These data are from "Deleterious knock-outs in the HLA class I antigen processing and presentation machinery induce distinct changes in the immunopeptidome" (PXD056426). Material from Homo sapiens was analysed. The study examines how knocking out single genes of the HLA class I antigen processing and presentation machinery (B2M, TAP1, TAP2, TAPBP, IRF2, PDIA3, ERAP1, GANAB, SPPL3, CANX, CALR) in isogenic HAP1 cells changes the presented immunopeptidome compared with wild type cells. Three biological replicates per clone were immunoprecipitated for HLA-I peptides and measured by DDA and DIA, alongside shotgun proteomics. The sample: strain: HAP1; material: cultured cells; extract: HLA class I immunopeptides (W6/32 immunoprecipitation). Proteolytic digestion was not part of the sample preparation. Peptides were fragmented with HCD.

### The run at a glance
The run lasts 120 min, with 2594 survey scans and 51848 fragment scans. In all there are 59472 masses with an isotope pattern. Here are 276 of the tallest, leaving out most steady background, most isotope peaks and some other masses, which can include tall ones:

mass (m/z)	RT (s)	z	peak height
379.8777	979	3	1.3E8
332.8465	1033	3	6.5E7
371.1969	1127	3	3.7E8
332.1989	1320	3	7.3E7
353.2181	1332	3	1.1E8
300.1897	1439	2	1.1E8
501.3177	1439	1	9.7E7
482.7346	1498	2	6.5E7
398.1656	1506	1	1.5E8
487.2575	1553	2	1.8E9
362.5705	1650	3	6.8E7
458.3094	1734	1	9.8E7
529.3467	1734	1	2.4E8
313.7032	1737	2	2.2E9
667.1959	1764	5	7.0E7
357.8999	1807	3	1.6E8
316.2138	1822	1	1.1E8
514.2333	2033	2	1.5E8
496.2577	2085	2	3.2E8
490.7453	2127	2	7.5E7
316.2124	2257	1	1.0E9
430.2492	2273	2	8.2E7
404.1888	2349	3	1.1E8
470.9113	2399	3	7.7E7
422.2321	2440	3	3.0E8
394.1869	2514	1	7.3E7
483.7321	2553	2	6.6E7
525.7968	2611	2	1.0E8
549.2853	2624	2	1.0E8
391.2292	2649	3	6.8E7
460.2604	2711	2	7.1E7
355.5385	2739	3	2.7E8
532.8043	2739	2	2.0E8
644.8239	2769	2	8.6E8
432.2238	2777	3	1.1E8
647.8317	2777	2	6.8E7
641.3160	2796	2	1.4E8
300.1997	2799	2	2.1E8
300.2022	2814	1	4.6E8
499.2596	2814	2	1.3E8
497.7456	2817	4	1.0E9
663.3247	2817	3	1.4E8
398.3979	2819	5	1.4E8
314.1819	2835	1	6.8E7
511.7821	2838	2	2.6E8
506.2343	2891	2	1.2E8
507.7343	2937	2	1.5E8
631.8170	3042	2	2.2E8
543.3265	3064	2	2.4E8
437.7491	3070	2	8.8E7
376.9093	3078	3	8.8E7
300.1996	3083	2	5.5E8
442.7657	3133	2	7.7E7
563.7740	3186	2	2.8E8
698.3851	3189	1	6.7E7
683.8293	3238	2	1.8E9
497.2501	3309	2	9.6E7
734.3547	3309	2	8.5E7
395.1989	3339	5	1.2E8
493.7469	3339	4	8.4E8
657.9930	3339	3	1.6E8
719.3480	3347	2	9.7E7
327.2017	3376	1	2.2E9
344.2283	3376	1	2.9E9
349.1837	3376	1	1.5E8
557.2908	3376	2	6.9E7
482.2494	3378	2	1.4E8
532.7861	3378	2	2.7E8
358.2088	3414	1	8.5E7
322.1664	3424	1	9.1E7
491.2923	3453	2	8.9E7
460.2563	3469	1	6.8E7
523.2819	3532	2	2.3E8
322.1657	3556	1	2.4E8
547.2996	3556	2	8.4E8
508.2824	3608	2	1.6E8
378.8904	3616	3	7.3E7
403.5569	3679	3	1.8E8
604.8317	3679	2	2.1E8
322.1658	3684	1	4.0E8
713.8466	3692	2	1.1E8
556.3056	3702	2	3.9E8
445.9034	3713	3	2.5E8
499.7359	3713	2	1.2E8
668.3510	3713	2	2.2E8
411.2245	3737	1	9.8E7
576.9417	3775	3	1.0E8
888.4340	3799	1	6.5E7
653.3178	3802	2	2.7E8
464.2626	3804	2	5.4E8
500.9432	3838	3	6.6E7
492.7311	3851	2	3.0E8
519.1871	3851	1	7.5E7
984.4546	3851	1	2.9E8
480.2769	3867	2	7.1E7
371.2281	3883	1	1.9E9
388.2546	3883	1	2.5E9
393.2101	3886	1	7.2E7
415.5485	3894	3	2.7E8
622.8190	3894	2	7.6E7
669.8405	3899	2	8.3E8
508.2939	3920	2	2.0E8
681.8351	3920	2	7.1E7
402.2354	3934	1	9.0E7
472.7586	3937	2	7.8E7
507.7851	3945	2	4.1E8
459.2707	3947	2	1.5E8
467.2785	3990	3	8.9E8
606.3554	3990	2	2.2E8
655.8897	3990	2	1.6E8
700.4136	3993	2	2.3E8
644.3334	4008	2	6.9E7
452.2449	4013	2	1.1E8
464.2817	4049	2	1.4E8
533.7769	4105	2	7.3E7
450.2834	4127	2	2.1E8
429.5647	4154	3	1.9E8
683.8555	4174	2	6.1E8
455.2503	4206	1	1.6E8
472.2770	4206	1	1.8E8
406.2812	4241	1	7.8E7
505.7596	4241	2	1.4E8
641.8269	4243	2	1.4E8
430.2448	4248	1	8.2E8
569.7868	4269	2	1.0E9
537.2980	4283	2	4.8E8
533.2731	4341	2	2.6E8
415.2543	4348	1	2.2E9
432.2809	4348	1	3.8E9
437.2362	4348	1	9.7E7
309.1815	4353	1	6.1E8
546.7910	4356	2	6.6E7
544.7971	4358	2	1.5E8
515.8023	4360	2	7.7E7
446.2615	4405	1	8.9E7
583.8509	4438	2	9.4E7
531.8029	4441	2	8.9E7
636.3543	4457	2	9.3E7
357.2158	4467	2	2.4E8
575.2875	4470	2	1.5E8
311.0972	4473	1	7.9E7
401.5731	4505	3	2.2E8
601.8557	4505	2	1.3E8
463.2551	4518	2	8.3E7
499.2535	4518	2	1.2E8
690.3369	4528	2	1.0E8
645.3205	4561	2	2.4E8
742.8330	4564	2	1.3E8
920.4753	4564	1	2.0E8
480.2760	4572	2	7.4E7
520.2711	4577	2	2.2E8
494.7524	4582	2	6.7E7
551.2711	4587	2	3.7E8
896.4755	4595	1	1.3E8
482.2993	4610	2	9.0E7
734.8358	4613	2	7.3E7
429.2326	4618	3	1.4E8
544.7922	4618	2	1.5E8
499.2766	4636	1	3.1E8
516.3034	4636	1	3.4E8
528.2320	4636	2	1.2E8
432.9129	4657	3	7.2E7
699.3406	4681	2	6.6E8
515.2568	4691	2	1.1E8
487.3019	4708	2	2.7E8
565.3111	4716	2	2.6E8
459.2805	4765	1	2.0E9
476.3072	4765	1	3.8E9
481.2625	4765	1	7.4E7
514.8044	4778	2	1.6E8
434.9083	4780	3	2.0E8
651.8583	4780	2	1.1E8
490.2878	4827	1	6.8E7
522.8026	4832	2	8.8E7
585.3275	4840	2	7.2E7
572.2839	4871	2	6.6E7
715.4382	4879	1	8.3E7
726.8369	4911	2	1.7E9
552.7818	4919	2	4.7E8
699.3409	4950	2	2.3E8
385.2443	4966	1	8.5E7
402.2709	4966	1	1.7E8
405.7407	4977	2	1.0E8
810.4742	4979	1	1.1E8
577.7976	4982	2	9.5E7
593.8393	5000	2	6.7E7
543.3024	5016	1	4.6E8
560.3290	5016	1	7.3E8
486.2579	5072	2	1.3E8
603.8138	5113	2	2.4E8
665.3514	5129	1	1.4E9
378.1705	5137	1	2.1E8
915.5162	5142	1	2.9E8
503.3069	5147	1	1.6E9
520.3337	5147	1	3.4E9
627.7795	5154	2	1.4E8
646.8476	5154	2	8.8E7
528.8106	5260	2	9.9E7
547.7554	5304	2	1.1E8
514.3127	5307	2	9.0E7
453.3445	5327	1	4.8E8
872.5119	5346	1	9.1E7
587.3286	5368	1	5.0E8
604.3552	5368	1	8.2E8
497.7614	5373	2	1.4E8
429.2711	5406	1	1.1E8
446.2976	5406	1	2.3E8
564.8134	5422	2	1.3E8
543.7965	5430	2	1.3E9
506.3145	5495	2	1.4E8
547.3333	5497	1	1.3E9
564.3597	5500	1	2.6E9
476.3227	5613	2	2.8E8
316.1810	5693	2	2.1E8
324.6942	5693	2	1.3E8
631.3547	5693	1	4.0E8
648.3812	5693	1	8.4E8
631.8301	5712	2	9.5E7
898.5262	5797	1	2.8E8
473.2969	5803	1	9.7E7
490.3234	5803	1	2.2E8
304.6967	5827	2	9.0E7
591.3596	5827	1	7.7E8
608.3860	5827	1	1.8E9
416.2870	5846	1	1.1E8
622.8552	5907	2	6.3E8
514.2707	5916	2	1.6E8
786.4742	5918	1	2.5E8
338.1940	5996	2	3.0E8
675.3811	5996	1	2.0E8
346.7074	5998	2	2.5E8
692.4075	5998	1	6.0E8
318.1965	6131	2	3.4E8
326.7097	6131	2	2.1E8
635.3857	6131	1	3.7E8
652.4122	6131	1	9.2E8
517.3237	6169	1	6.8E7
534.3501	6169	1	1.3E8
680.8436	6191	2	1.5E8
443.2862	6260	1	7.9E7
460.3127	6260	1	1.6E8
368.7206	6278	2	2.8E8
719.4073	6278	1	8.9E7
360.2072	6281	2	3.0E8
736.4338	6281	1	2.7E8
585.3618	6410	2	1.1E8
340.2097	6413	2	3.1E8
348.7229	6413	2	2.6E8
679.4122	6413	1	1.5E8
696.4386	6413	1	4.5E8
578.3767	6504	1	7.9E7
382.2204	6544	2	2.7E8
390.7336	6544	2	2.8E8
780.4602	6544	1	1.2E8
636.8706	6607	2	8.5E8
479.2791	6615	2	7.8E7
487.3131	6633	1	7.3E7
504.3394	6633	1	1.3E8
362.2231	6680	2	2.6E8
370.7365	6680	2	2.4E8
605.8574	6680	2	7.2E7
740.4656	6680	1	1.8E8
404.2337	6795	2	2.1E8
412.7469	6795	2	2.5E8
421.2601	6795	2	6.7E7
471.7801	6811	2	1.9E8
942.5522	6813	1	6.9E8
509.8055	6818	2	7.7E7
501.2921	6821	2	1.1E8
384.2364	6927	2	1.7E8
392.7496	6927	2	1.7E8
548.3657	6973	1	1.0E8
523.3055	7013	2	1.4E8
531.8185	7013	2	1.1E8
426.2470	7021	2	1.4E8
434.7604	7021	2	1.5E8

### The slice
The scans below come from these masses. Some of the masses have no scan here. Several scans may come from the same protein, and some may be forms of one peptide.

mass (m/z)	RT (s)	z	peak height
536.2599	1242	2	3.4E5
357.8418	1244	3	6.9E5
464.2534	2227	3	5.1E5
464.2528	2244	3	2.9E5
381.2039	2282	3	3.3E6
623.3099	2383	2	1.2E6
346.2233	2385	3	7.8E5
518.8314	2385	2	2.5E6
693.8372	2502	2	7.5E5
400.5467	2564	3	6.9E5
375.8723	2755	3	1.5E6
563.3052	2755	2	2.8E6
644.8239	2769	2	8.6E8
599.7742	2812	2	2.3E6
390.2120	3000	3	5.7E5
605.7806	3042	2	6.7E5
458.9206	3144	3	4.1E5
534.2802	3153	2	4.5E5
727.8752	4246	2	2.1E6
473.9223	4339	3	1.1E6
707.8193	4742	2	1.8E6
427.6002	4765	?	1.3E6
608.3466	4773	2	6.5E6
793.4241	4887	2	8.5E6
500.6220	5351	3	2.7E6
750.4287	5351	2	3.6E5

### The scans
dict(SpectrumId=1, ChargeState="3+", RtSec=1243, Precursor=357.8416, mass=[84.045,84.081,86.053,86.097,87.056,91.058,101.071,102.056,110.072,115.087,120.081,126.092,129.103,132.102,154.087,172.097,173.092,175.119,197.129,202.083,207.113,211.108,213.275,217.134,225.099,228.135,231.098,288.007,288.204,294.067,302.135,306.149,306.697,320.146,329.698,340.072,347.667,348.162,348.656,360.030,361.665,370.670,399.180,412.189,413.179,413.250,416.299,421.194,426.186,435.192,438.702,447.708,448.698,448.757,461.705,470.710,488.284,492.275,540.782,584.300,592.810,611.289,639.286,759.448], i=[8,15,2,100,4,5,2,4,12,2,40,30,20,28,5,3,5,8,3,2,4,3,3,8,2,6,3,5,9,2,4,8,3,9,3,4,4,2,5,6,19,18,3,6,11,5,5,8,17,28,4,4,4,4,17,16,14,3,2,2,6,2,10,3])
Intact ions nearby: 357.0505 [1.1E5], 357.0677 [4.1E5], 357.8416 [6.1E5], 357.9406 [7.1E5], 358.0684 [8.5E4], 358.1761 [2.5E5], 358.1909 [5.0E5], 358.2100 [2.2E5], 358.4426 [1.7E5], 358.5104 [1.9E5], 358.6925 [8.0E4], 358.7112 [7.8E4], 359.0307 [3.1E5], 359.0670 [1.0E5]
Leading candidate: SEREHTEAL (prob. 95%)
Source protein: E3 ubiquitin-protein ligase TRIM62 (TRIM62, Q9BVG3)
Matched peaks: 132.10 is y1 +L | 639.29 is b5 | 320.15 is b5++ | 370.67 is b6++ +T | 435.19 is b7++ +E | 470.71 is b8++ +A | 361.67 is b6-H2O++ | 426.19 is b7-H2O++ | 461.71 is b8-H2O++ | 611.29 is a5 | 231.10 is internal TE | 302.14 is internal TEA | 84.05 is E-H2O immonium | 86.10 is L/I immonium | 102.06 is E immonium | 110.07 is H immonium

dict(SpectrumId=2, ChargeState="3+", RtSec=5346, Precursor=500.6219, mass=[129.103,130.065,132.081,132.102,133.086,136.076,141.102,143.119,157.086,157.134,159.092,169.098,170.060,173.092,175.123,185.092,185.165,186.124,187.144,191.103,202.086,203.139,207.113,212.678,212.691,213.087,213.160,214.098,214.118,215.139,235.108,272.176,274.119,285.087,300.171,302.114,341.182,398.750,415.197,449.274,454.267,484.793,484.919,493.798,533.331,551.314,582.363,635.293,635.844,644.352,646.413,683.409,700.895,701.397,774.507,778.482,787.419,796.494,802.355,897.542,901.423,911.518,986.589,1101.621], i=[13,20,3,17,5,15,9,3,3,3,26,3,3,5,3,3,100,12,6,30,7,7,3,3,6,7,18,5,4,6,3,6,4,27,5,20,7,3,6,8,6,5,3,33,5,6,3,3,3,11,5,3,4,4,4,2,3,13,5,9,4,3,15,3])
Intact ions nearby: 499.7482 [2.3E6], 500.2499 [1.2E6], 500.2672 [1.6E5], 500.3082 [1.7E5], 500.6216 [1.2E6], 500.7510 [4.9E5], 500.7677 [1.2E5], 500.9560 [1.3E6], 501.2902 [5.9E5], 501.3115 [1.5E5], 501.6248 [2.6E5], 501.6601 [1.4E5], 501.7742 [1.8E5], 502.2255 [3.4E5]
Leading candidate: VIWDPDKLKTITA (prob. 99%)
Source protein: Dihydropyrimidinase-related protein 1 (CRMP1, Q14194)
Matched peaks: 191.10 is y2 +TA | 533.33 is y5 +KTI | 646.41 is y6 +L | 774.51 is y7 +K | 986.59 is y9 +PD | 493.80 is y9++ | 1101.62 is y10 +D | 551.31 is y10++ | 644.35 is y11++ +W | 700.90 is y12++ +I | 213.16 is b2 +VI | 173.09 is y2-H2O | 484.79 is y9-H2O++ | 635.84 is y11-NH3++ | 185.17 is a2 | 185.09 is internal DP-CO | 187.14 is internal TI-CO | 213.09 is internal DP | 215.14 is internal TI | 272.18 is internal IW-CO | 274.12 is internal WD-CO | 300.17 is internal IW | 302.11 is internal WD | 341.18 is internal PDK | 415.20 is internal IWD | 454.27 is internal PDKL | 582.36 is internal PDKLK | 683.41 is internal PDKLKT | 159.09 is W immonium | 701.40 is y12++ iso1

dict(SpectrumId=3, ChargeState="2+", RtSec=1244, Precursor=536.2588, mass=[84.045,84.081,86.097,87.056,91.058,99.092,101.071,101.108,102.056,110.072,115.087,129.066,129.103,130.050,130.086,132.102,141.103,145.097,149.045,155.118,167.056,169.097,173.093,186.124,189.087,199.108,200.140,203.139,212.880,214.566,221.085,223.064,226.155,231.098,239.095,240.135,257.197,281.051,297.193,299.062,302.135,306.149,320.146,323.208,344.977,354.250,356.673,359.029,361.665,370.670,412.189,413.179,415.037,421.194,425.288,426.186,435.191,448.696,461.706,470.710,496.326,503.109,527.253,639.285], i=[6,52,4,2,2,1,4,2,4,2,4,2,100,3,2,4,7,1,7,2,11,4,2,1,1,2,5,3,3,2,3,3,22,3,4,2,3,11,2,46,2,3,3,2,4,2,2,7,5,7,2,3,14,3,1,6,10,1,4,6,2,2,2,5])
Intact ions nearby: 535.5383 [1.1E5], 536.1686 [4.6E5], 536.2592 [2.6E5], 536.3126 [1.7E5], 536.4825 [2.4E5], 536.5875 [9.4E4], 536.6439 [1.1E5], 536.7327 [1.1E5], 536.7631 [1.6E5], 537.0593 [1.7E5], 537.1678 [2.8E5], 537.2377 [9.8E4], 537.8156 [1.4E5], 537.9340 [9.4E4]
The same neutral mass as scan 1, at another charge and at about the same time. The peaks in common include scan 1's b5, b5++, b6++, b7++, b8++ and y1.
Leading candidate: SEREHTEAL (prob. 90%)
Source protein: E3 ubiquitin-protein ligase TRIM62 (TRIM62, Q9BVG3)
Matched peaks: 132.10 is y1 +L | 203.14 is y2 +A | 639.29 is b5 | 320.15 is b5++ | 370.67 is b6++ +T | 435.19 is b7++ +E | 470.71 is b8++ +A | 361.67 is b6-H2O++ | 426.19 is b7-H2O++ | 461.71 is b8-H2O++ | 189.09 is a2 | 527.25 is precursor-H2O++ | 84.05 is E-H2O immonium | 86.10 is L/I immonium | 102.06 is E immonium | 110.07 is H immonium

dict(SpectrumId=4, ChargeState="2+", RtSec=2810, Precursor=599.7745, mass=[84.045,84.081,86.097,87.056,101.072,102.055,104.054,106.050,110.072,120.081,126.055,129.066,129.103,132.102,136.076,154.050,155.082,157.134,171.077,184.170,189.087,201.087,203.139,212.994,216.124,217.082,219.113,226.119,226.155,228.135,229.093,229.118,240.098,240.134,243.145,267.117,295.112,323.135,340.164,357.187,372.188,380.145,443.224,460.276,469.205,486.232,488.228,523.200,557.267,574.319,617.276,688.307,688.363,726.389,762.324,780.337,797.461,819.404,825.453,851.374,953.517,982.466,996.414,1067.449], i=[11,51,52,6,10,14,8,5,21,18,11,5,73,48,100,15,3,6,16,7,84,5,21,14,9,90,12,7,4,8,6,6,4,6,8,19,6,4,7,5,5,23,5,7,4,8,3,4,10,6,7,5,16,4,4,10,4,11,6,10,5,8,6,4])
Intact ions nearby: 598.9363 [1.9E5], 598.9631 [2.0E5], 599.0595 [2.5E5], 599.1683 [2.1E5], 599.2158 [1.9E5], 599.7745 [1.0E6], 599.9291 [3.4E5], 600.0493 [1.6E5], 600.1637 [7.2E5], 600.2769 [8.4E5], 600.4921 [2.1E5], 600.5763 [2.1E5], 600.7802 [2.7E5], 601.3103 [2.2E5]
Leading candidate: SEYMNNKEAL (prob. 99%)
Source protein: Protein Red (IK, Q13123)
Matched peaks: 132.10 is y1 +L | 203.14 is y2 +A | 460.28 is y4 +KE | 574.32 is y5 +N | 688.36 is y6 +N | 819.40 is y7 +M | 982.47 is y8 +Y | 217.08 is b2 +SE | 380.15 is b3 +Y | 996.41 is b8 | 1067.45 is b9 +A | 189.09 is a2 | 201.09 is internal EA | 229.09 is internal NN | 243.15 is internal NK | 267.12 is internal YM-CO | 295.11 is internal YM | 357.19 is internal NNK | 372.19 is internal NKE | 443.22 is internal NKEA | 486.23 is internal NNKE | 488.23 is internal MNNK | 523.20 is internal YMNN | 84.05 is E-H2O immonium | 84.08 is K-NH3 immonium | 86.10 is L/I immonium | 87.06 is N immonium | 102.06 is E immonium | 104.05 is M immonium | 136.08 is Y immonium

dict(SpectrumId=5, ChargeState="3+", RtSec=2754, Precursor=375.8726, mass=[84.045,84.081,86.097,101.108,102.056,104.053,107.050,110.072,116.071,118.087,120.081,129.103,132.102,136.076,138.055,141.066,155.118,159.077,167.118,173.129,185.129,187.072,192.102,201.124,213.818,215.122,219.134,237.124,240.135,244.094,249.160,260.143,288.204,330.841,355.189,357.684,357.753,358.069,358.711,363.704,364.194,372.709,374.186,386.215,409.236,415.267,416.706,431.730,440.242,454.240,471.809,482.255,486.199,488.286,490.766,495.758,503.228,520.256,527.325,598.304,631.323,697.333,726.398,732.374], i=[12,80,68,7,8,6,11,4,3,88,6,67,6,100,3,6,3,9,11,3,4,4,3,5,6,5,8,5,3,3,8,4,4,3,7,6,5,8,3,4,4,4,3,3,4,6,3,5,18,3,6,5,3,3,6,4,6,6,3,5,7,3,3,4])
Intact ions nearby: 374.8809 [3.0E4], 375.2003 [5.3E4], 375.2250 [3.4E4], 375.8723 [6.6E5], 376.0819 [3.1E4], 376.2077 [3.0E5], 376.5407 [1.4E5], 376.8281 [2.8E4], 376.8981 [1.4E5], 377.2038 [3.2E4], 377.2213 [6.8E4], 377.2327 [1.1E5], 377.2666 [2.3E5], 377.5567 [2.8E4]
Leading candidate: KMNEKLYTV (prob. 99%)
Source protein: Sister chromatid cohesion protein PDS5 homolog B (PDS5B, Q9NTI5)
Matched peaks: 118.09 is y1 +V | 219.13 is y2 +T | 260.14 is b2 +KM | 374.19 is b3 +N | 503.23 is b4 +E | 631.32 is b5 +K | 372.71 is b6++ +L | 454.24 is b7++ +Y | 201.12 is y2-H2O | 486.20 is b4-NH3 | 726.40 is b6-H2O | 363.70 is b6-H2O++ | 364.19 is b6-NH3++ | 495.76 is b8-H2O++ | 101.11 is a1 | 244.09 is internal NE | 84.05 is E-H2O immonium | 84.08 is K-NH3 immonium | 86.10 is L/I immonium | 102.06 is E immonium | 104.05 is M immonium | 136.08 is Y immonium

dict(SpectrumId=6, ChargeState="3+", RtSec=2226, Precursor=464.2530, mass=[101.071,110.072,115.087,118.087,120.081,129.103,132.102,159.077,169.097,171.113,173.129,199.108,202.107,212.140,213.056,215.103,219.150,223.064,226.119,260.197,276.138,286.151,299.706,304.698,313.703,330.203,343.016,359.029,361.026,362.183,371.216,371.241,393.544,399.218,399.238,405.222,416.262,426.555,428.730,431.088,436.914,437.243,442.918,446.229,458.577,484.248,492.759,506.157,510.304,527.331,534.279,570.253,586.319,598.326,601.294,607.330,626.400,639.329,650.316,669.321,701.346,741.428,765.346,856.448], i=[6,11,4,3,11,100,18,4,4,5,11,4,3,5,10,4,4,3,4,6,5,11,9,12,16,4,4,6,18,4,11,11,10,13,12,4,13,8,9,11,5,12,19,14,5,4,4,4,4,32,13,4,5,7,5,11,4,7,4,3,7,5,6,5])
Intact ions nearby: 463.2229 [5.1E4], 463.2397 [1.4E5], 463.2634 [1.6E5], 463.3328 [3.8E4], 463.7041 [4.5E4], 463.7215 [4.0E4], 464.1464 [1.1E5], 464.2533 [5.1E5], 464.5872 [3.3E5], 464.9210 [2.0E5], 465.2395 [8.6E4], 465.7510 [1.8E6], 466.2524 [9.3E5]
Leading candidate: RELKVDDQM(+15.99)KL (prob. 99%)
Source protein: Nuclear receptor subfamily 5 group A member 2 (NR5A2, O00482)
Matched peaks: 132.10 is y1 +L | 260.20 is y2 +K | 650.32 is y5 +DQM(+15.99) | 765.35 is y6 +D | 286.15 is b2 +RE | 399.24 is b3 +L | 527.33 is b4 +K | 626.40 is b5 +V | 313.70 is b5++ | 741.43 is b6 +D | 371.22 is b6++ | 856.45 is b7 +D | 428.73 is b7++ | 492.76 is b8++ +Q | 586.32 is y5-CH4SO | 701.35 is y6-CH4SO | 510.30 is b4-NH3 | 304.70 is b5-H2O++ | 484.25 is b8-NH3++ | 371.24 is a3 | 442.92 is precursor-CH4SO+++ | 458.58 is precursor-NH3+++ | 506.16 is internal DDQM(+15.99) | 101.07 is Q immonium

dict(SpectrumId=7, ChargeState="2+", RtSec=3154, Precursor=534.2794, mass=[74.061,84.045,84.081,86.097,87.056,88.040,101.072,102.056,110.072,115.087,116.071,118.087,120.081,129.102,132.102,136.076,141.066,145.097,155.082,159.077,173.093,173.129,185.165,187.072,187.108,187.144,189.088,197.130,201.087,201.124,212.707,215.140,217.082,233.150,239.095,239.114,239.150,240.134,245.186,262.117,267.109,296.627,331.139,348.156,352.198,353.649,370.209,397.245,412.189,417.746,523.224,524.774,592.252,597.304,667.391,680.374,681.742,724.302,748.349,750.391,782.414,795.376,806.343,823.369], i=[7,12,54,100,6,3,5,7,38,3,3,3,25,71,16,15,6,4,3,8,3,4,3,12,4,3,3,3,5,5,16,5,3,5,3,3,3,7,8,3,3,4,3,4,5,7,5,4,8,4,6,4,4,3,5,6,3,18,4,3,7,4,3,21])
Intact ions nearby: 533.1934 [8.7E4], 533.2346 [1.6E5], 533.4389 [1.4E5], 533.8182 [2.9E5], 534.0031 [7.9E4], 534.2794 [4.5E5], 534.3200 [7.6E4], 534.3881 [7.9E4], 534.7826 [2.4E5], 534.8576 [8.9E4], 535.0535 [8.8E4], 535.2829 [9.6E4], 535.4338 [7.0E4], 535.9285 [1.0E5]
Leading candidate: HEQQSNVIL (prob. 95%)
Source protein: von Willebrand factor A domain-containing protein 8 (VWA8, A3KMH1)
Matched peaks: 132.10 is y1 +L | 245.19 is y2 +I | 267.11 is b2 +HE | 523.22 is b4 +QQ | 262.12 is b4++ | 724.30 is b6 +SN | 823.37 is b7 +V | 412.19 is b7++ | 592.25 is b5-H2O | 296.63 is b5-H2O++ | 353.65 is b6-H2O++ | 806.34 is b7-NH3 | 239.11 is a2 | 795.38 is a7 | 84.05 is E-H2O immonium | 86.10 is L/I immonium | 87.06 is N immonium | 101.07 is Q immonium | 102.06 is E immonium | 110.07 is H immonium

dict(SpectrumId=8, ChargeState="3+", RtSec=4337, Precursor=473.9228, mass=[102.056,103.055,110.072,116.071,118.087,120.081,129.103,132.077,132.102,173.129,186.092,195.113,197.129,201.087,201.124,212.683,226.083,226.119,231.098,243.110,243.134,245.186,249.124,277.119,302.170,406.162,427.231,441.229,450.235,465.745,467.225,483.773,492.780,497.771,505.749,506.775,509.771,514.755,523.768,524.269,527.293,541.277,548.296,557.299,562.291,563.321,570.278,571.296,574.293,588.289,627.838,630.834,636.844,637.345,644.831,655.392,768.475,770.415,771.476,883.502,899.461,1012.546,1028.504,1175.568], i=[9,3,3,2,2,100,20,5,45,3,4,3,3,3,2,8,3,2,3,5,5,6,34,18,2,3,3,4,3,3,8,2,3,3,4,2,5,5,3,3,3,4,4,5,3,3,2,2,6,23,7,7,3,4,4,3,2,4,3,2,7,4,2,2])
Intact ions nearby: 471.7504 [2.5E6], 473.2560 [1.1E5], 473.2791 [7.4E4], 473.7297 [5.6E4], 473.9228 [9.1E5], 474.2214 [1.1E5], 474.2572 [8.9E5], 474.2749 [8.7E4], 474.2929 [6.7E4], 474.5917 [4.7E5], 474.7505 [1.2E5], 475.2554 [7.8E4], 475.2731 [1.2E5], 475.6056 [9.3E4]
Leading candidate: FEEDKQRIELL (prob. 99%)
Source protein: Ribosomal RNA-processing protein 7 homolog A (RRP7A, Q9Y3A4) (or a close relative)
Matched peaks: 132.10 is y1 +L | 245.19 is y2 +L | 771.48 is y6 | 636.84 is y10++ | 277.12 is b2 +FE | 406.16 is b3 +E | 467.23 is b7++ | 523.77 is b8++ +I | 1175.57 is b9 +E | 588.29 is b9++ | 644.83 is b10++ +L | 563.32 is y9-H2O++ | 627.84 is y10-H2O++ | 249.12 is a2 | 243.13 is internal IE | 527.29 is internal QRIE | 102.06 is E immonium | 120.08 is F immonium | 524.27 is b8++ iso1 | 637.35 is y10++ iso1

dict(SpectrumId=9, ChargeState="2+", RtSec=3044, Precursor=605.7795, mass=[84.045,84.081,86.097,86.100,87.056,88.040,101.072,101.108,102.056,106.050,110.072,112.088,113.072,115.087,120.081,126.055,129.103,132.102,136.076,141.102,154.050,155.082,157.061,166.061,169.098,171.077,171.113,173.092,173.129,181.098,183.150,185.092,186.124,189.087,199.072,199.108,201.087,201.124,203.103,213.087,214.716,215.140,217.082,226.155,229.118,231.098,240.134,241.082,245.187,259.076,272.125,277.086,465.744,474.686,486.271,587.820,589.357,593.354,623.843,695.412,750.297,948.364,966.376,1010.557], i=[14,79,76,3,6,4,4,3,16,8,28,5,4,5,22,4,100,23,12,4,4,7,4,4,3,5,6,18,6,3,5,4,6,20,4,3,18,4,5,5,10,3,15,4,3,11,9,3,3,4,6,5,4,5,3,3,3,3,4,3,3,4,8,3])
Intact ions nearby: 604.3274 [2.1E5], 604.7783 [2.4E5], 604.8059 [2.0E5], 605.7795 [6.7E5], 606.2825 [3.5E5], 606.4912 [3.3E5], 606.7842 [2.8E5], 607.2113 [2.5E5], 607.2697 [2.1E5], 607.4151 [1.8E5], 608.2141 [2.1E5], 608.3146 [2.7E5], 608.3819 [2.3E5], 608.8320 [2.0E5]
Leading candidate: SEM(+15.99)EEEKSIL (prob. 75%)
Source protein: Patatin-like phospholipase domain-containing protein 6 (PNPLA6, Q8IY17), if the peptide is right
Matched peaks: 132.10 is y1 +L | 245.19 is y2 +I | 589.36 is y5 +EKS | 217.08 is b2 +SE | 966.38 is b8 | 199.07 is b2-H2O | 948.36 is b8-H2O | 474.69 is b8-H2O++ | 189.09 is a2 | 84.05 is E-H2O immonium | 84.08 is K-NH3 immonium | 86.10 is L/I immonium | 101.11 is K immonium | 102.06 is E immonium

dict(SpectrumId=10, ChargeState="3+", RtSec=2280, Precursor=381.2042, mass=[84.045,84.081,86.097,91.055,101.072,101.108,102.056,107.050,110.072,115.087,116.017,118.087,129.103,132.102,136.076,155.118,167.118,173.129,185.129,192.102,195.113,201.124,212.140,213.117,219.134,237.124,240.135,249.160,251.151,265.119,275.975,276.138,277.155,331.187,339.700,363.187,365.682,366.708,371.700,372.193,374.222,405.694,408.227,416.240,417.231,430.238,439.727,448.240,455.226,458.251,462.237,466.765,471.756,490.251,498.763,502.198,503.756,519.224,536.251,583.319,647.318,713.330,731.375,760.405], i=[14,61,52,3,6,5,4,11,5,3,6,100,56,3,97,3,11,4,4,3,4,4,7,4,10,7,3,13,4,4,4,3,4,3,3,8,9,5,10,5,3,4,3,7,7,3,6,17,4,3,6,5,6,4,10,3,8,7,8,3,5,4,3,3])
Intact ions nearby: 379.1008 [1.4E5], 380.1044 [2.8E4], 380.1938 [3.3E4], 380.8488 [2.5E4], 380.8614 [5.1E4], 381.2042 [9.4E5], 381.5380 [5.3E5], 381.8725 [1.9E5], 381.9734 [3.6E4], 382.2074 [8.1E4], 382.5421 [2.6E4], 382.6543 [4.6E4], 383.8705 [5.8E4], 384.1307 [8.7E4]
Compared with scan 5, the neutral mass is about 15.99 Da heavier. Recurring here: scan 5's y1 and y2. Moved by the same mass, divided by the ion's charge: scan 5's b2 to 276.14, b4 to 519.22, b5 to 647.32, b7++ to 462.24.
Leading candidate: KM(+15.99)NEKLYTV (prob. 99%)
Source protein: Sister chromatid cohesion protein PDS5 homolog B (PDS5B, Q9NTI5)
Matched peaks: 118.09 is y1 +V | 219.13 is y2 +T | 276.14 is b2 +KM(+15.99) | 519.22 is b4 +NE | 647.32 is b5 +K | 760.41 is b6 +L | 462.24 is b7++ +Y | 201.12 is y2-H2O | 212.14 is b2-CH4SO | 455.23 is b4-CH4SO | 502.20 is b4-NH3 | 583.32 is b5-CH4SO | 371.70 is b6-H2O++ | 372.19 is b6-NH3++ | 503.76 is b8-H2O++ | 101.11 is a1 | 237.12 is internal YT-CO | 249.16 is internal LY-CO | 265.12 is internal YT | 277.16 is internal LY | 84.05 is E-H2O immonium | 84.08 is K-NH3 immonium | 86.10 is L/I immonium | 102.06 is E immonium | 136.08 is Y immonium

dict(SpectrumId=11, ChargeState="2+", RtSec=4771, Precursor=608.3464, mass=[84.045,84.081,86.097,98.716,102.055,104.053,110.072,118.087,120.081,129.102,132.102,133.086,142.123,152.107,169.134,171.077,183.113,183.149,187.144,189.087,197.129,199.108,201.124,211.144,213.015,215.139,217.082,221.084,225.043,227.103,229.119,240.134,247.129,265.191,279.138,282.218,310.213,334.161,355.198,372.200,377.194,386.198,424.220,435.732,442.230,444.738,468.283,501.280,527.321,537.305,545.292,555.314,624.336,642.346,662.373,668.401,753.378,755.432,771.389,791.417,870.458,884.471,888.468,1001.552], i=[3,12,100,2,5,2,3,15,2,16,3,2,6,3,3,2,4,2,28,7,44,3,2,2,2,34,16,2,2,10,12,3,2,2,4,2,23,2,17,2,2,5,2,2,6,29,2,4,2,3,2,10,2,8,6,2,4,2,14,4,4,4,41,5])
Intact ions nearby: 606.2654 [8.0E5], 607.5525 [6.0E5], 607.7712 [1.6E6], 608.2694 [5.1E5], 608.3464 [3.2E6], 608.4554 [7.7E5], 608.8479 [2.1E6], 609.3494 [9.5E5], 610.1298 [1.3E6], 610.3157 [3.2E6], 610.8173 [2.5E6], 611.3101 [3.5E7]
Leading candidate: LTLPEKSLSEV (prob. 99%)
Source protein: Zinc finger and SCAN domain-containing protein 29 (ZSCAN29, Q8IWY8)
Matched peaks: 118.09 is y1 +V | 247.13 is y2 +E | 334.16 is y3 +S | 662.37 is y6 +KSL | 791.42 is y7 +E | 888.47 is y8 +P | 444.74 is y8++ | 1001.55 is y9 +L | 501.28 is y9++ | 215.14 is b2 +LT | 229.12 is y2-H2O | 870.46 is y8-H2O | 435.73 is y8-H2O++ | 197.13 is b2-H2O | 310.21 is b3-H2O | 187.14 is a2 | 183.11 is internal SL-H2O | 183.15 is internal LP-CO | 189.09 is internal SE-CO | 199.11 is internal PE-CO | 201.12 is internal SL | 211.14 is internal LP | 217.08 is internal SE | 227.10 is internal PE | 355.20 is internal PEK | 442.23 is internal PEKS | 468.28 is internal LPEK | 555.31 is internal PEKSL | 642.35 is internal PEKSLS | 84.05 is E-H2O immonium | 84.08 is K-NH3 immonium | 86.10 is L/I immonium | 102.06 is E immonium

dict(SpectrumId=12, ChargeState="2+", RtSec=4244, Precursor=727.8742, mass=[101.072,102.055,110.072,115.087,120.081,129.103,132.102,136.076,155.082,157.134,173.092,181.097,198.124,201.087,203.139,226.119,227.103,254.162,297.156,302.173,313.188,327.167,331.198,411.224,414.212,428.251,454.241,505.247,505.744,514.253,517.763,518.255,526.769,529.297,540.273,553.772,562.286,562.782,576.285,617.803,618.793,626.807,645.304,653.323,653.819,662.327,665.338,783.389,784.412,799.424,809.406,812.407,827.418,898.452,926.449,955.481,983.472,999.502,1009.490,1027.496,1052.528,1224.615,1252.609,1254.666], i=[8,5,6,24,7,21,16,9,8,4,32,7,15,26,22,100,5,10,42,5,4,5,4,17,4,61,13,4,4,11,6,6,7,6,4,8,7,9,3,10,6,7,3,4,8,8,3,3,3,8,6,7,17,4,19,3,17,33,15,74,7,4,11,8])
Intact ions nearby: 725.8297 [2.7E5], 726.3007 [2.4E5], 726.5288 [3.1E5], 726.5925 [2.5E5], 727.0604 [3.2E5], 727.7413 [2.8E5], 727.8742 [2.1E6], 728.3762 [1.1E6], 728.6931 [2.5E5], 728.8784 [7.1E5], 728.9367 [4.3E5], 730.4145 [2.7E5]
Leading candidate: no reliable match

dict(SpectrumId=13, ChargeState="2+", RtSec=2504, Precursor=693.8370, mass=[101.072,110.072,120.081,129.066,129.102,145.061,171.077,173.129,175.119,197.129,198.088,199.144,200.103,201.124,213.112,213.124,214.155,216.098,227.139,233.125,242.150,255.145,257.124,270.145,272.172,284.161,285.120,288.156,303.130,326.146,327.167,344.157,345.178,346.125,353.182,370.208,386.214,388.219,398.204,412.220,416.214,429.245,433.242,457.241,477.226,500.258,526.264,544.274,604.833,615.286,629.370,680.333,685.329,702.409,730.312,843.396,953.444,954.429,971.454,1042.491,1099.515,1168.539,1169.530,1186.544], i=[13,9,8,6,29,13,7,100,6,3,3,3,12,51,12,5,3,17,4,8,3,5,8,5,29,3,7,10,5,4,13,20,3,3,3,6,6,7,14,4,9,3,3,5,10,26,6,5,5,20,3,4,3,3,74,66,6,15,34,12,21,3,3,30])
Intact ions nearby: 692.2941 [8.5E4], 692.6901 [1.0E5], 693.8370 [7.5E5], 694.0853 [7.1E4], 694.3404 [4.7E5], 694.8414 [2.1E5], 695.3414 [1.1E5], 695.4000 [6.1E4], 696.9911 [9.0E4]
Leading candidate: SLSGAQIDDNNPR (prob. 99%)
Source protein: Dihydropyrimidinase-related protein 1 (CRMP1, Q14194)
Matched peaks: 175.12 is y1 +R | 272.17 is y2 +P | 386.21 is y3 +N | 500.26 is y4 +N | 615.29 is y5 +D | 730.31 is y6 +D | 843.40 is y7 +I | 971.45 is y8 +Q | 1042.49 is y9 +A | 1099.52 is y10 +G | 1186.54 is y11 +S | 201.12 is b2 +SL | 288.16 is b3 +S | 345.18 is b4 +G | 416.21 is b5 +A | 544.27 is b6 +Q | 255.15 is y2-NH3 | 953.44 is y8-H2O | 954.43 is y8-NH3 | 477.23 is y8-H2O++ | 1168.54 is y11-H2O | 270.15 is b3-H2O | 327.17 is b4-H2O | 398.20 is b5-H2O | 526.26 is b6-H2O | 173.13 is a2 | 388.22 is a5 | 129.07 is internal GA | 145.06 is internal SG | 198.09 is internal SGA-H2O | 200.10 is internal AQ | 214.16 is internal QI-CO | 216.10 is internal SGA | 242.15 is internal QI | 257.12 is internal GAQ | 326.15 is internal NNP | 344.16 is internal SGAQ | 370.21 is internal GAQI | 101.07 is Q immonium

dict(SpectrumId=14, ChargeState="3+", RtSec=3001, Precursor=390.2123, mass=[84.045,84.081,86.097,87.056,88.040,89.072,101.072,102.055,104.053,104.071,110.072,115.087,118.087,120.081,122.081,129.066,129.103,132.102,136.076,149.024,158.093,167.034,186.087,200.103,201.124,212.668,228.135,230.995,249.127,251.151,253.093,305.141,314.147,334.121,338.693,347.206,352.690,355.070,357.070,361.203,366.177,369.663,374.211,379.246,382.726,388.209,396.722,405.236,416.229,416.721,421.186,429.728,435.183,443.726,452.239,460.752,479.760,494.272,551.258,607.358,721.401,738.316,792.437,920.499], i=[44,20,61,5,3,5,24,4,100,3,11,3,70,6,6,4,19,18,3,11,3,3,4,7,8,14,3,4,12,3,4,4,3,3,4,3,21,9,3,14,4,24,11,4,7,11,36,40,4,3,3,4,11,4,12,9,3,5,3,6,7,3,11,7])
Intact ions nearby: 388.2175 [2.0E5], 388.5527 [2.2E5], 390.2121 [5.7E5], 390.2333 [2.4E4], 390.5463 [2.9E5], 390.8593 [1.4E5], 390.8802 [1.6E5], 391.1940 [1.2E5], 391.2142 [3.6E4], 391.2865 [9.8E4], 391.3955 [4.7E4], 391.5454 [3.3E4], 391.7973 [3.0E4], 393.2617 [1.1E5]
Leading candidate: KLHDINAQMV (prob. 99%)
Source protein: AP-2 complex subunit beta (AP2B1, P63010)
Matched peaks: 118.09 is y1 +V | 249.13 is y2 +M | 379.25 is b3 +KLH | 494.27 is b4 +D | 607.36 is b5 +I | 721.40 is b6 +N | 361.20 is b6++ | 792.44 is b7 +A | 396.72 is b7++ | 920.50 is b8 +Q | 460.75 is b8++ | 352.69 is b6-NH3++ | 388.21 is b7-NH3++ | 452.24 is b8-NH3++ | 158.09 is internal NA-CO | 186.09 is internal NA | 200.10 is internal AQ | 228.14 is internal IN | 251.15 is internal LH | 253.09 is internal HD | 314.15 is internal NAQ | 366.18 is internal LHD | 84.05 is Q-NH3 immonium | 84.08 is K-NH3 immonium | 86.10 is L/I immonium | 87.06 is N immonium | 88.04 is D immonium | 101.07 is Q immonium | 104.05 is M immonium | 110.07 is H immonium

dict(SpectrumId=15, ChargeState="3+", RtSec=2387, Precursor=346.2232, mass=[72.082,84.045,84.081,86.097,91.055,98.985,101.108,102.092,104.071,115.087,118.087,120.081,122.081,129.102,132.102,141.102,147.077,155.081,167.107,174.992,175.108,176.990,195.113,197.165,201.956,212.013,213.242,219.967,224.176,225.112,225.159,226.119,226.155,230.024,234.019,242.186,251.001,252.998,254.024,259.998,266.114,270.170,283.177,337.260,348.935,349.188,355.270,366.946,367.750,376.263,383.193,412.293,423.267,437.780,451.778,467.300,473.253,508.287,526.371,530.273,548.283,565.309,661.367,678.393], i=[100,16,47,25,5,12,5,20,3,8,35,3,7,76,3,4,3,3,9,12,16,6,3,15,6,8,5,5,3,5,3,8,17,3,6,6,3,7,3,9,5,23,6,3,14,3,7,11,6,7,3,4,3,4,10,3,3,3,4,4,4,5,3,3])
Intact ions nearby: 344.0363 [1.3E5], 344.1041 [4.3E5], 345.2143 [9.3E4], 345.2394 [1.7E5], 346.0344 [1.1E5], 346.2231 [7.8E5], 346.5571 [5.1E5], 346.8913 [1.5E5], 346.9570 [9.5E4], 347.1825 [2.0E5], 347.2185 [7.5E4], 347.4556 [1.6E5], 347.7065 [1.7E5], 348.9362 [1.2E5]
Leading candidate: KILGPKPQGV (prob. 99%)
Source protein: Major facilitator superfamily domain-containing protein 8 (MFSD8, Q8NHS3)
Matched peaks: 118.09 is y1 +V | 175.11 is y2 +G | 242.19 is b2 +KI | 355.27 is b3 +L | 412.29 is b4 +G | 367.75 is b7++ +PKP | 383.19 is y4-NH3 | 224.18 is b2-H2O | 225.16 is b2-NH3 | 337.26 is b3-H2O | 423.27 is b8-NH3++ | 451.78 is b9-NH3++ | 101.11 is a1 | 283.18 is internal GPK | 508.29 is internal PKPQG | 72.08 is V immonium | 84.05 is Q-NH3 immonium | 84.08 is K-NH3 immonium | 86.10 is L/I immonium

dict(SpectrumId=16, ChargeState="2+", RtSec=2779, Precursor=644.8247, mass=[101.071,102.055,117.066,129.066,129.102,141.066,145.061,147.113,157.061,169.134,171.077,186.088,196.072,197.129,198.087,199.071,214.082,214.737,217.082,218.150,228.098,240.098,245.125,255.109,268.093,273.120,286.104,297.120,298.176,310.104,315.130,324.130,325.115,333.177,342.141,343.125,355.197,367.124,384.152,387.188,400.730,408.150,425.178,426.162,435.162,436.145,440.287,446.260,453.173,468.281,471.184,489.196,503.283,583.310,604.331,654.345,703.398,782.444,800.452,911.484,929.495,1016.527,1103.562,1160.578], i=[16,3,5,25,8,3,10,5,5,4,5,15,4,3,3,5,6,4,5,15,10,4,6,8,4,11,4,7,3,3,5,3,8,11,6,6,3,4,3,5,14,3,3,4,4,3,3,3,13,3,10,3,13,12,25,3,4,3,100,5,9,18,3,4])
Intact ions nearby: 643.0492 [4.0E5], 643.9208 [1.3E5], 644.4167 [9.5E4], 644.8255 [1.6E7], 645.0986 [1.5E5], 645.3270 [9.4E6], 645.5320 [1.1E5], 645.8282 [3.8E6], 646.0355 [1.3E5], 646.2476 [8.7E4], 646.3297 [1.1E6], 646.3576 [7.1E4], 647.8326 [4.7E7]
Leading candidate: unidentified

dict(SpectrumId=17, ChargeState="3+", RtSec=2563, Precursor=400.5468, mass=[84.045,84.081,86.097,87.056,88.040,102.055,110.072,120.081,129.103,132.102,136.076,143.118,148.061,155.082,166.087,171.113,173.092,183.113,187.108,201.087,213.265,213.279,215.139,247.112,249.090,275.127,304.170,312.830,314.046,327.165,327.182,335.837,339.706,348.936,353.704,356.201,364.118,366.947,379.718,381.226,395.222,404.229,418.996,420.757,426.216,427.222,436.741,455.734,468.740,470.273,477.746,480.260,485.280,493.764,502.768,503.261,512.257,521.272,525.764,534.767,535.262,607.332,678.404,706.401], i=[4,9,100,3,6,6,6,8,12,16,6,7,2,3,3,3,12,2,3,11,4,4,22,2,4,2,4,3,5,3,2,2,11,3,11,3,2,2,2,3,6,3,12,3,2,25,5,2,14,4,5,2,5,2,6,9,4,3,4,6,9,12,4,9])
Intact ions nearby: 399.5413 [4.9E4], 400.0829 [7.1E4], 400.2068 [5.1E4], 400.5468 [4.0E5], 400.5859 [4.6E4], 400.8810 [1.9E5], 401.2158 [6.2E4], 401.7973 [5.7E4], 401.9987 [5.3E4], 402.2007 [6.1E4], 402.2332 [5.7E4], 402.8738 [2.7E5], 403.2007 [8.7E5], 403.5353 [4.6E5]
Leading candidate: AELRHVM(+15.99)TNL (prob. 99%)
Source protein: Calmodulin-1 (CALM1, P0DP23)
Matched peaks: 132.10 is y1 +L | 201.09 is b2 +AE | 470.27 is b4 +LR | 607.33 is b5 +H | 304.17 is b5++ | 706.40 is b6 +V | 353.70 is b6++ | 427.22 is b7++ +M(+15.99) | 477.75 is b8++ +T | 534.77 is b9++ +N | 468.74 is b8-H2O++ | 525.76 is b9-H2O++ | 173.09 is a2 | 678.40 is a6 | 247.11 is internal VM(+15.99) | 249.09 is internal M(+15.99)T | 84.05 is E-H2O immonium | 86.10 is L/I immonium | 87.06 is N immonium | 102.06 is E immonium | 110.07 is H immonium

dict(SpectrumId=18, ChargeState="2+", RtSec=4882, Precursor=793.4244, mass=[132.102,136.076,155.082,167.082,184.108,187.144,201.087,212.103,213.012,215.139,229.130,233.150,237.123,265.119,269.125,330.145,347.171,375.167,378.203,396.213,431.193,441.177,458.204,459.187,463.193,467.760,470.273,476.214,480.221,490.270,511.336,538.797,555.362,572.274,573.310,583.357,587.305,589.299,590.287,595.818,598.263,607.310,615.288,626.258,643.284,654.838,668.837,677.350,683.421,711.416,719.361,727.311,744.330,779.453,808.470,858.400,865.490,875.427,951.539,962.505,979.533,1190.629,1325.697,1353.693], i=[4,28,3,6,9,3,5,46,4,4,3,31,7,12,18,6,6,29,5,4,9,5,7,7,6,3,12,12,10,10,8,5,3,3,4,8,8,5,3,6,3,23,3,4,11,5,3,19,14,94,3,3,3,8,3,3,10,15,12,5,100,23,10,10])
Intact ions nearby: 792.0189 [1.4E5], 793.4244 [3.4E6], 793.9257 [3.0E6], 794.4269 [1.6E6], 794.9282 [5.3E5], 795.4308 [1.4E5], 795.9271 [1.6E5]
Leading candidate: AELRIQPGNPNYTL (prob. 99%)
Source protein: AP-2 complex subunit beta (AP2B1, P63010)
Matched peaks: 132.10 is y1 +L | 233.15 is y2 +T | 396.21 is y3 +Y | 607.31 is y5 +PN | 875.43 is y8 +PGN | 201.09 is b2 +AE | 470.27 is b4 +LR | 583.36 is b5 +I | 711.42 is b6 +Q | 808.47 is b7 +P | 865.49 is b8 +G | 979.53 is b9 +N | 490.27 is b9++ | 538.80 is b10++ +P | 1190.63 is b11 +N | 595.82 is b11++ | 1353.69 is b12 +Y | 677.35 is b12++ | 215.14 is y2-H2O | 378.20 is y3-H2O | 589.30 is y5-H2O | 590.29 is y5-NH3 | 858.40 is y8-NH3 | 962.51 is b9-NH3 | 587.31 is b11-NH3++ | 668.84 is b12-NH3++ | 719.36 is b13-NH3++ | 555.36 is a5 | 683.42 is a6 | 951.54 is a9 | 1325.70 is a12 | 155.08 is internal PG | 184.11 is internal NP-CO | 212.10 is internal NP | 237.12 is internal YT-CO | 265.12 is internal YT | 269.13 is internal PGN | 375.17 is internal PNY | 476.21 is internal PNYT | 480.22 is internal PGNPN | 511.34 is internal LRIQ | 643.28 is internal PGNPNY | 136.08 is Y immonium

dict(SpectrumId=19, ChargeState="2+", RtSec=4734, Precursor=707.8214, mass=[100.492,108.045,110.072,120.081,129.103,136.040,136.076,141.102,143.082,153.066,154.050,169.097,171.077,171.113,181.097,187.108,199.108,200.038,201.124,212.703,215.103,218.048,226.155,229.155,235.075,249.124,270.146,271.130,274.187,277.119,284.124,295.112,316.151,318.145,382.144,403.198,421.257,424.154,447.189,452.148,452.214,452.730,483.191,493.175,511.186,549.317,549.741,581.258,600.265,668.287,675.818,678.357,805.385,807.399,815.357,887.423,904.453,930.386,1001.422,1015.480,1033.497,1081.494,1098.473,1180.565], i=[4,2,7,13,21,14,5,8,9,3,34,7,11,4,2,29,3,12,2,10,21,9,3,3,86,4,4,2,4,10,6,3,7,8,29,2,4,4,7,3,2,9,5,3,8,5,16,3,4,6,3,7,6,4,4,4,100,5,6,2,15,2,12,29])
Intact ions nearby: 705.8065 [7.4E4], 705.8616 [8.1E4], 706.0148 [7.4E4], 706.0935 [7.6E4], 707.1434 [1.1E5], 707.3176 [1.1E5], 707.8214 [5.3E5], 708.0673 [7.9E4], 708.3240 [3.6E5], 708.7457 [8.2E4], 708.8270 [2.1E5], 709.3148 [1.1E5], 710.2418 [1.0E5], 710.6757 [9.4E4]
Leading candidate: SM(+15.99)FEPEEQFRV (prob. 99%)
Source protein: Extracellular matrix organizing protein FRAS1 (FRAS1, Q86XX4)
Matched peaks: 274.19 is y2 +RV | 421.26 is y3 +F | 549.32 is y4 +Q | 678.36 is y5 +E | 807.40 is y6 +E | 904.45 is y7 +P | 452.73 is y7++ | 1033.50 is y8 +E | 1180.57 is y9 +F | 235.08 is b2 +SM(+15.99) | 382.14 is b3 +F | 511.19 is b4 +E | 887.42 is y7-NH3 | 1015.48 is y8-H2O | 171.08 is b2-CH4SO | 318.15 is b3-CH4SO | 447.19 is b4-CH4SO | 493.18 is b4-H2O | 930.39 is b8-CH4SO | 483.19 is a4 | 675.82 is precursor-CH4SO++ | 249.12 is internal FE-CO | 277.12 is internal FE | 295.11 is internal M(+15.99)F | 424.15 is internal M(+15.99)FE | 120.08 is F immonium

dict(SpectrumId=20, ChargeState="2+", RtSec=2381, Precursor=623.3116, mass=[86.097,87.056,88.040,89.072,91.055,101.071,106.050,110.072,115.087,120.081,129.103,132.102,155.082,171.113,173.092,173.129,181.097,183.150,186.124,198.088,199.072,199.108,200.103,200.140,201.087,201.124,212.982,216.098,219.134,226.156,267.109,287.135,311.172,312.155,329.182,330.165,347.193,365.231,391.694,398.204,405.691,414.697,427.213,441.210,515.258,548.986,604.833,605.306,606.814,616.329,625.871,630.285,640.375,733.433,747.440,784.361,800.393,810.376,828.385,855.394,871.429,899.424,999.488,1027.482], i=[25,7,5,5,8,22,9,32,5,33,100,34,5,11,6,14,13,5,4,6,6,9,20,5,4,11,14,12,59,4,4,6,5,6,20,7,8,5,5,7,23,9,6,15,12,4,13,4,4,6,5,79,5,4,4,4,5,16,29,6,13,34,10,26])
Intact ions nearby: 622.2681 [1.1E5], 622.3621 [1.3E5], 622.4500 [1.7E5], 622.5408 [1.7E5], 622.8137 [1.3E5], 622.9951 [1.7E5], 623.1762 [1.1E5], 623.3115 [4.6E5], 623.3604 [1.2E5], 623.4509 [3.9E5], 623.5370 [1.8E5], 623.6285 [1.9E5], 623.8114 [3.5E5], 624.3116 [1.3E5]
Leading candidate: RETQDPTAQSL (prob. 99%)
Source protein: von Willebrand factor A domain-containing protein 8 (VWA8, A3KMH1)
Matched peaks: 132.10 is y1 +L | 219.13 is y2 +S | 347.19 is y3 +Q | 616.33 is y6 +PTA | 515.26 is b4 | 630.29 is b5 +D | 828.39 is b7 +PT | 414.70 is b7++ | 899.42 is b8 +A | 1027.48 is b9 +Q | 201.12 is y2-H2O | 329.18 is y3-H2O | 330.17 is y3-NH3 | 810.38 is b7-H2O | 405.69 is b7-H2O++ | 441.21 is b8-H2O++ | 800.39 is a7 | 871.43 is a8 | 999.49 is a9 | 155.08 is internal TA-H2O | 171.11 is internal PT-CO | 173.09 is internal TA | 181.10 is internal PT-H2O | 198.09 is internal QS-H2O | 199.11 is internal PT | 200.10 is internal AQ | 216.10 is internal QS | 287.14 is internal AQS | 398.20 is internal PTAQ | 86.10 is L/I immonium | 88.04 is D immonium | 101.07 is Q immonium

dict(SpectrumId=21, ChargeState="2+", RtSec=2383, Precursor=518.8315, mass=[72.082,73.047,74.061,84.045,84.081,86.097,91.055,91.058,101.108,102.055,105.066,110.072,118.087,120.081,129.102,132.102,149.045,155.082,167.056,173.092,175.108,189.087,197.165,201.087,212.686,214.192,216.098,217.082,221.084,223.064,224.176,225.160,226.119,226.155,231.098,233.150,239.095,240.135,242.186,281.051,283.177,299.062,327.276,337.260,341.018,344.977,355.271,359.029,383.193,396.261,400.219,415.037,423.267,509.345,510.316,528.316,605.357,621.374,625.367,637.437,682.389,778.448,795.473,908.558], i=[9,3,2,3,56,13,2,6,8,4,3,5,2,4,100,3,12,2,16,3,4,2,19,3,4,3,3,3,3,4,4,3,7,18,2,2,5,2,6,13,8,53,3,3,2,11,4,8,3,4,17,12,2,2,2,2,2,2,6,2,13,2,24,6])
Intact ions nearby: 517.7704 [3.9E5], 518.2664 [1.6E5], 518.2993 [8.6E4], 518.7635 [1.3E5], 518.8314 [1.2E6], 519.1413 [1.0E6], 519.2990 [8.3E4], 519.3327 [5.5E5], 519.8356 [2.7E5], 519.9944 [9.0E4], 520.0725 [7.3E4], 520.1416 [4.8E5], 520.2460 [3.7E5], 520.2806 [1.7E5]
Same neutral mass as scan 15, in a different charge state and at about the same time. Shared peaks include scan 15's b2, b3, y1 and y2.
Leading candidate: KILGPKPQGV (prob. 99%)
Source protein: Major facilitator superfamily domain-containing protein 8 (MFSD8, Q8NHS3)
Matched peaks: 118.09 is y1 +V | 175.11 is y2 +G | 400.22 is y4 +PQ | 528.32 is y5 +K | 625.37 is y6 +P | 682.39 is y7 +G | 795.47 is y8 +L | 908.56 is y9 +I | 242.19 is b2 +KI | 355.27 is b3 +L | 509.35 is b5 +GP | 637.44 is b6 +K | 383.19 is y4-NH3 | 778.45 is y8-NH3 | 224.18 is b2-H2O | 225.16 is b2-NH3 | 337.26 is b3-H2O | 423.27 is b8-NH3++ | 101.11 is a1 | 214.19 is a2 | 327.28 is a3 | 510.32 is precursor-NH3++ | 283.18 is internal GPK | 396.26 is internal LGPK | 72.08 is V immonium | 84.05 is Q-NH3 immonium | 84.08 is K-NH3 immonium | 86.10 is L/I immonium

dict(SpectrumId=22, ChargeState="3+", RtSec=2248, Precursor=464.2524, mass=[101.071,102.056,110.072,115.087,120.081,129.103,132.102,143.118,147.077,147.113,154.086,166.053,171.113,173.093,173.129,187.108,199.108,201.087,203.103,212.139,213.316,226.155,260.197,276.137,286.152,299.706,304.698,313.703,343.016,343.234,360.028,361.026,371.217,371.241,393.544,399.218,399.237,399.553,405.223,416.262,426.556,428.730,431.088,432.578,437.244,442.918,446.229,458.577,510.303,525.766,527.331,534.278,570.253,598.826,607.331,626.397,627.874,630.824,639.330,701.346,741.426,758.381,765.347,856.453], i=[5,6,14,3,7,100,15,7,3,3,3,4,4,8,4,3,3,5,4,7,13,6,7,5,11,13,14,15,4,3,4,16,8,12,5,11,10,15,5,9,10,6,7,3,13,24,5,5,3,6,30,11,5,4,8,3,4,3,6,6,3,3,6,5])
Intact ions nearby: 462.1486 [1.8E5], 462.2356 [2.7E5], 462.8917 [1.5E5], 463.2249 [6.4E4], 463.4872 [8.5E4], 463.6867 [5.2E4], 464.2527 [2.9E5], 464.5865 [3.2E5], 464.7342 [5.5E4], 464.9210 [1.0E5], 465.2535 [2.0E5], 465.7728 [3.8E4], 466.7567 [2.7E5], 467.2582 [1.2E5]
Same precursor as scan 6 and at about the same time. Shared peaks include scan 6's b5++, b6, b6++, b7, b7++, y1, y2 and y6.
Leading candidate: RELKVDDQM(+15.99)KL (prob. 99%)
Source protein: Nuclear receptor subfamily 5 group A member 2 (NR5A2, O00482)
Matched peaks: 132.10 is y1 +L | 260.20 is y2 +K | 765.35 is y6 | 286.15 is b2 +RE | 399.24 is b3 +L | 527.33 is b4 +K | 626.40 is b5 +V | 313.70 is b5++ | 741.43 is b6 +D | 371.22 is b6++ | 856.45 is b7 +D | 428.73 is b7++ | 343.23 is y3-CH4SO | 701.35 is y6-CH4SO | 510.30 is b4-NH3 | 304.70 is b5-H2O++ | 371.24 is a3 | 442.92 is precursor-CH4SO+++ | 458.58 is precursor-NH3+++ | 101.07 is Q immonium | 102.06 is E immonium

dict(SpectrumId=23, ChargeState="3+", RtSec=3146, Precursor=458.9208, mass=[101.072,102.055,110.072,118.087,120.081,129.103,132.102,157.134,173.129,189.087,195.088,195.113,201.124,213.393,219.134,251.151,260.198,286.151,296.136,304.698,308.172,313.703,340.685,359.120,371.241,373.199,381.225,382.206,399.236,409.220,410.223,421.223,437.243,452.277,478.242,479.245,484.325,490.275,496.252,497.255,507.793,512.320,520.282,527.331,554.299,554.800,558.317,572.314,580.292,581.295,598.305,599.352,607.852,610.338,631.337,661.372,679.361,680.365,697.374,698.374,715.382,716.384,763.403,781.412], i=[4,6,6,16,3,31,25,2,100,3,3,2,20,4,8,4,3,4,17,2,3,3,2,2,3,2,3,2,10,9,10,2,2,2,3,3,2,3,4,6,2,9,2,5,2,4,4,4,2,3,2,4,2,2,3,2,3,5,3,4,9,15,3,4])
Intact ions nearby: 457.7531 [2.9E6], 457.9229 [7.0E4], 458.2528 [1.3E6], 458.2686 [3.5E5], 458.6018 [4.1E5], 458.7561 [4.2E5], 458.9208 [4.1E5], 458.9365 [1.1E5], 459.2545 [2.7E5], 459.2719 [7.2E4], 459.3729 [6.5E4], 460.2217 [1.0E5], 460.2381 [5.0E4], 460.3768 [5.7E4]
Compared with scan 22, this peptide measures about 15.99 Da lighter. The peaks in common include scan 22's b2, b3, b4, b5++, y1 and y2.
Leading candidate: RELKVDDQMKL (prob. 90%)
Source protein: Nuclear receptor subfamily 5 group A member 2 (NR5A2, O00482)
Matched peaks: 132.10 is y1 +L | 260.20 is y2 +K | 286.15 is b2 +RE | 399.24 is b3 +L | 527.33 is b4 +K | 313.70 is b5++ +V | 381.23 is b3-H2O | 382.21 is b3-NH3 | 304.70 is b5-H2O++ | 371.24 is a3 | 101.07 is Q immonium | 102.06 is E immonium

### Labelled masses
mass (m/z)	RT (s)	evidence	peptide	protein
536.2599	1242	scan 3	SEREHTEAL	TRIM62
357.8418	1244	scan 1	SEREHTEAL	TRIM62
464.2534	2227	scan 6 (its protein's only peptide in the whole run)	RELKVDDQM(+15.99)KL	NR5A2 (rests on one peptide)
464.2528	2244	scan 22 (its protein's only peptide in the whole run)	RELKVDDQM(+15.99)KL	NR5A2 (rests on one peptide)
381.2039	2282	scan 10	KM(+15.99)NEKLYTV	PDS5B
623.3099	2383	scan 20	RETQDPTAQSL	VWA8
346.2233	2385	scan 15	KILGPKPQGV	MFSD8
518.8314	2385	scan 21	KILGPKPQGV	MFSD8
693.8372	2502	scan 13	SLSGAQIDDNNPR	CRMP1
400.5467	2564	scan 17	AELRHVM(+15.99)TNL	CALM1
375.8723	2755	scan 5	KMNEKLYTV	PDS5B
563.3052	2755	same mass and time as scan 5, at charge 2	KMNEKLYTV	PDS5B
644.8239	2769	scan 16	unknown	-
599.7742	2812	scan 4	SEYMNNKEAL	IK
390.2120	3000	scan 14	KLHDINAQMV	AP2B1
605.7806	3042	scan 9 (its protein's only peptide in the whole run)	SEM(+15.99)EEEKSIL (uncertain)	PNPLA6, if the peptide is right (rests on one peptide)
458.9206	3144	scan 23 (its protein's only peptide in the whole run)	RELKVDDQMKL	NR5A2 (rests on one peptide)
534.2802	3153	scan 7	HEQQSNVIL	VWA8
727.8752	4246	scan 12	unknown	-
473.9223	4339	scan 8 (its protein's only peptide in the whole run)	FEEDKQRIELL	RRP7A (or a close relative) (rests on one peptide)
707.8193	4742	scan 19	SM(+15.99)FEPEEQFRV	FRAS1
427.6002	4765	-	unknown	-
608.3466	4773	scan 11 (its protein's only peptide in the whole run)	LTLPEKSLSEV	ZSCAN29 (rests on one peptide)
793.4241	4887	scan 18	AELRIQPGNPNYTL	AP2B1
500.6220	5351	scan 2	VIWDPDKLKTITA	CRMP1
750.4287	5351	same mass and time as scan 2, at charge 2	VIWDPDKLKTITA	CRMP1

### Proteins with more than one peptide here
- Scans 2 and 13: 2 peptides of Dihydropyrimidinase-related protein 1 (CRMP1, Q14194). These scans cover residues 410-422 and 540-552 of its 572 residues.
- Scans 7 and 20: 2 peptides of von Willebrand factor A domain-containing protein 8 (VWA8, A3KMH1). These scans cover residues 643-653 and 1185-1193 of its 1905 residues.
- Scans 14 and 18: 2 peptides of AP-2 complex subunit beta (AP2B1, P63010). These scans cover residues 147-156 and 901-914 of its 937 residues.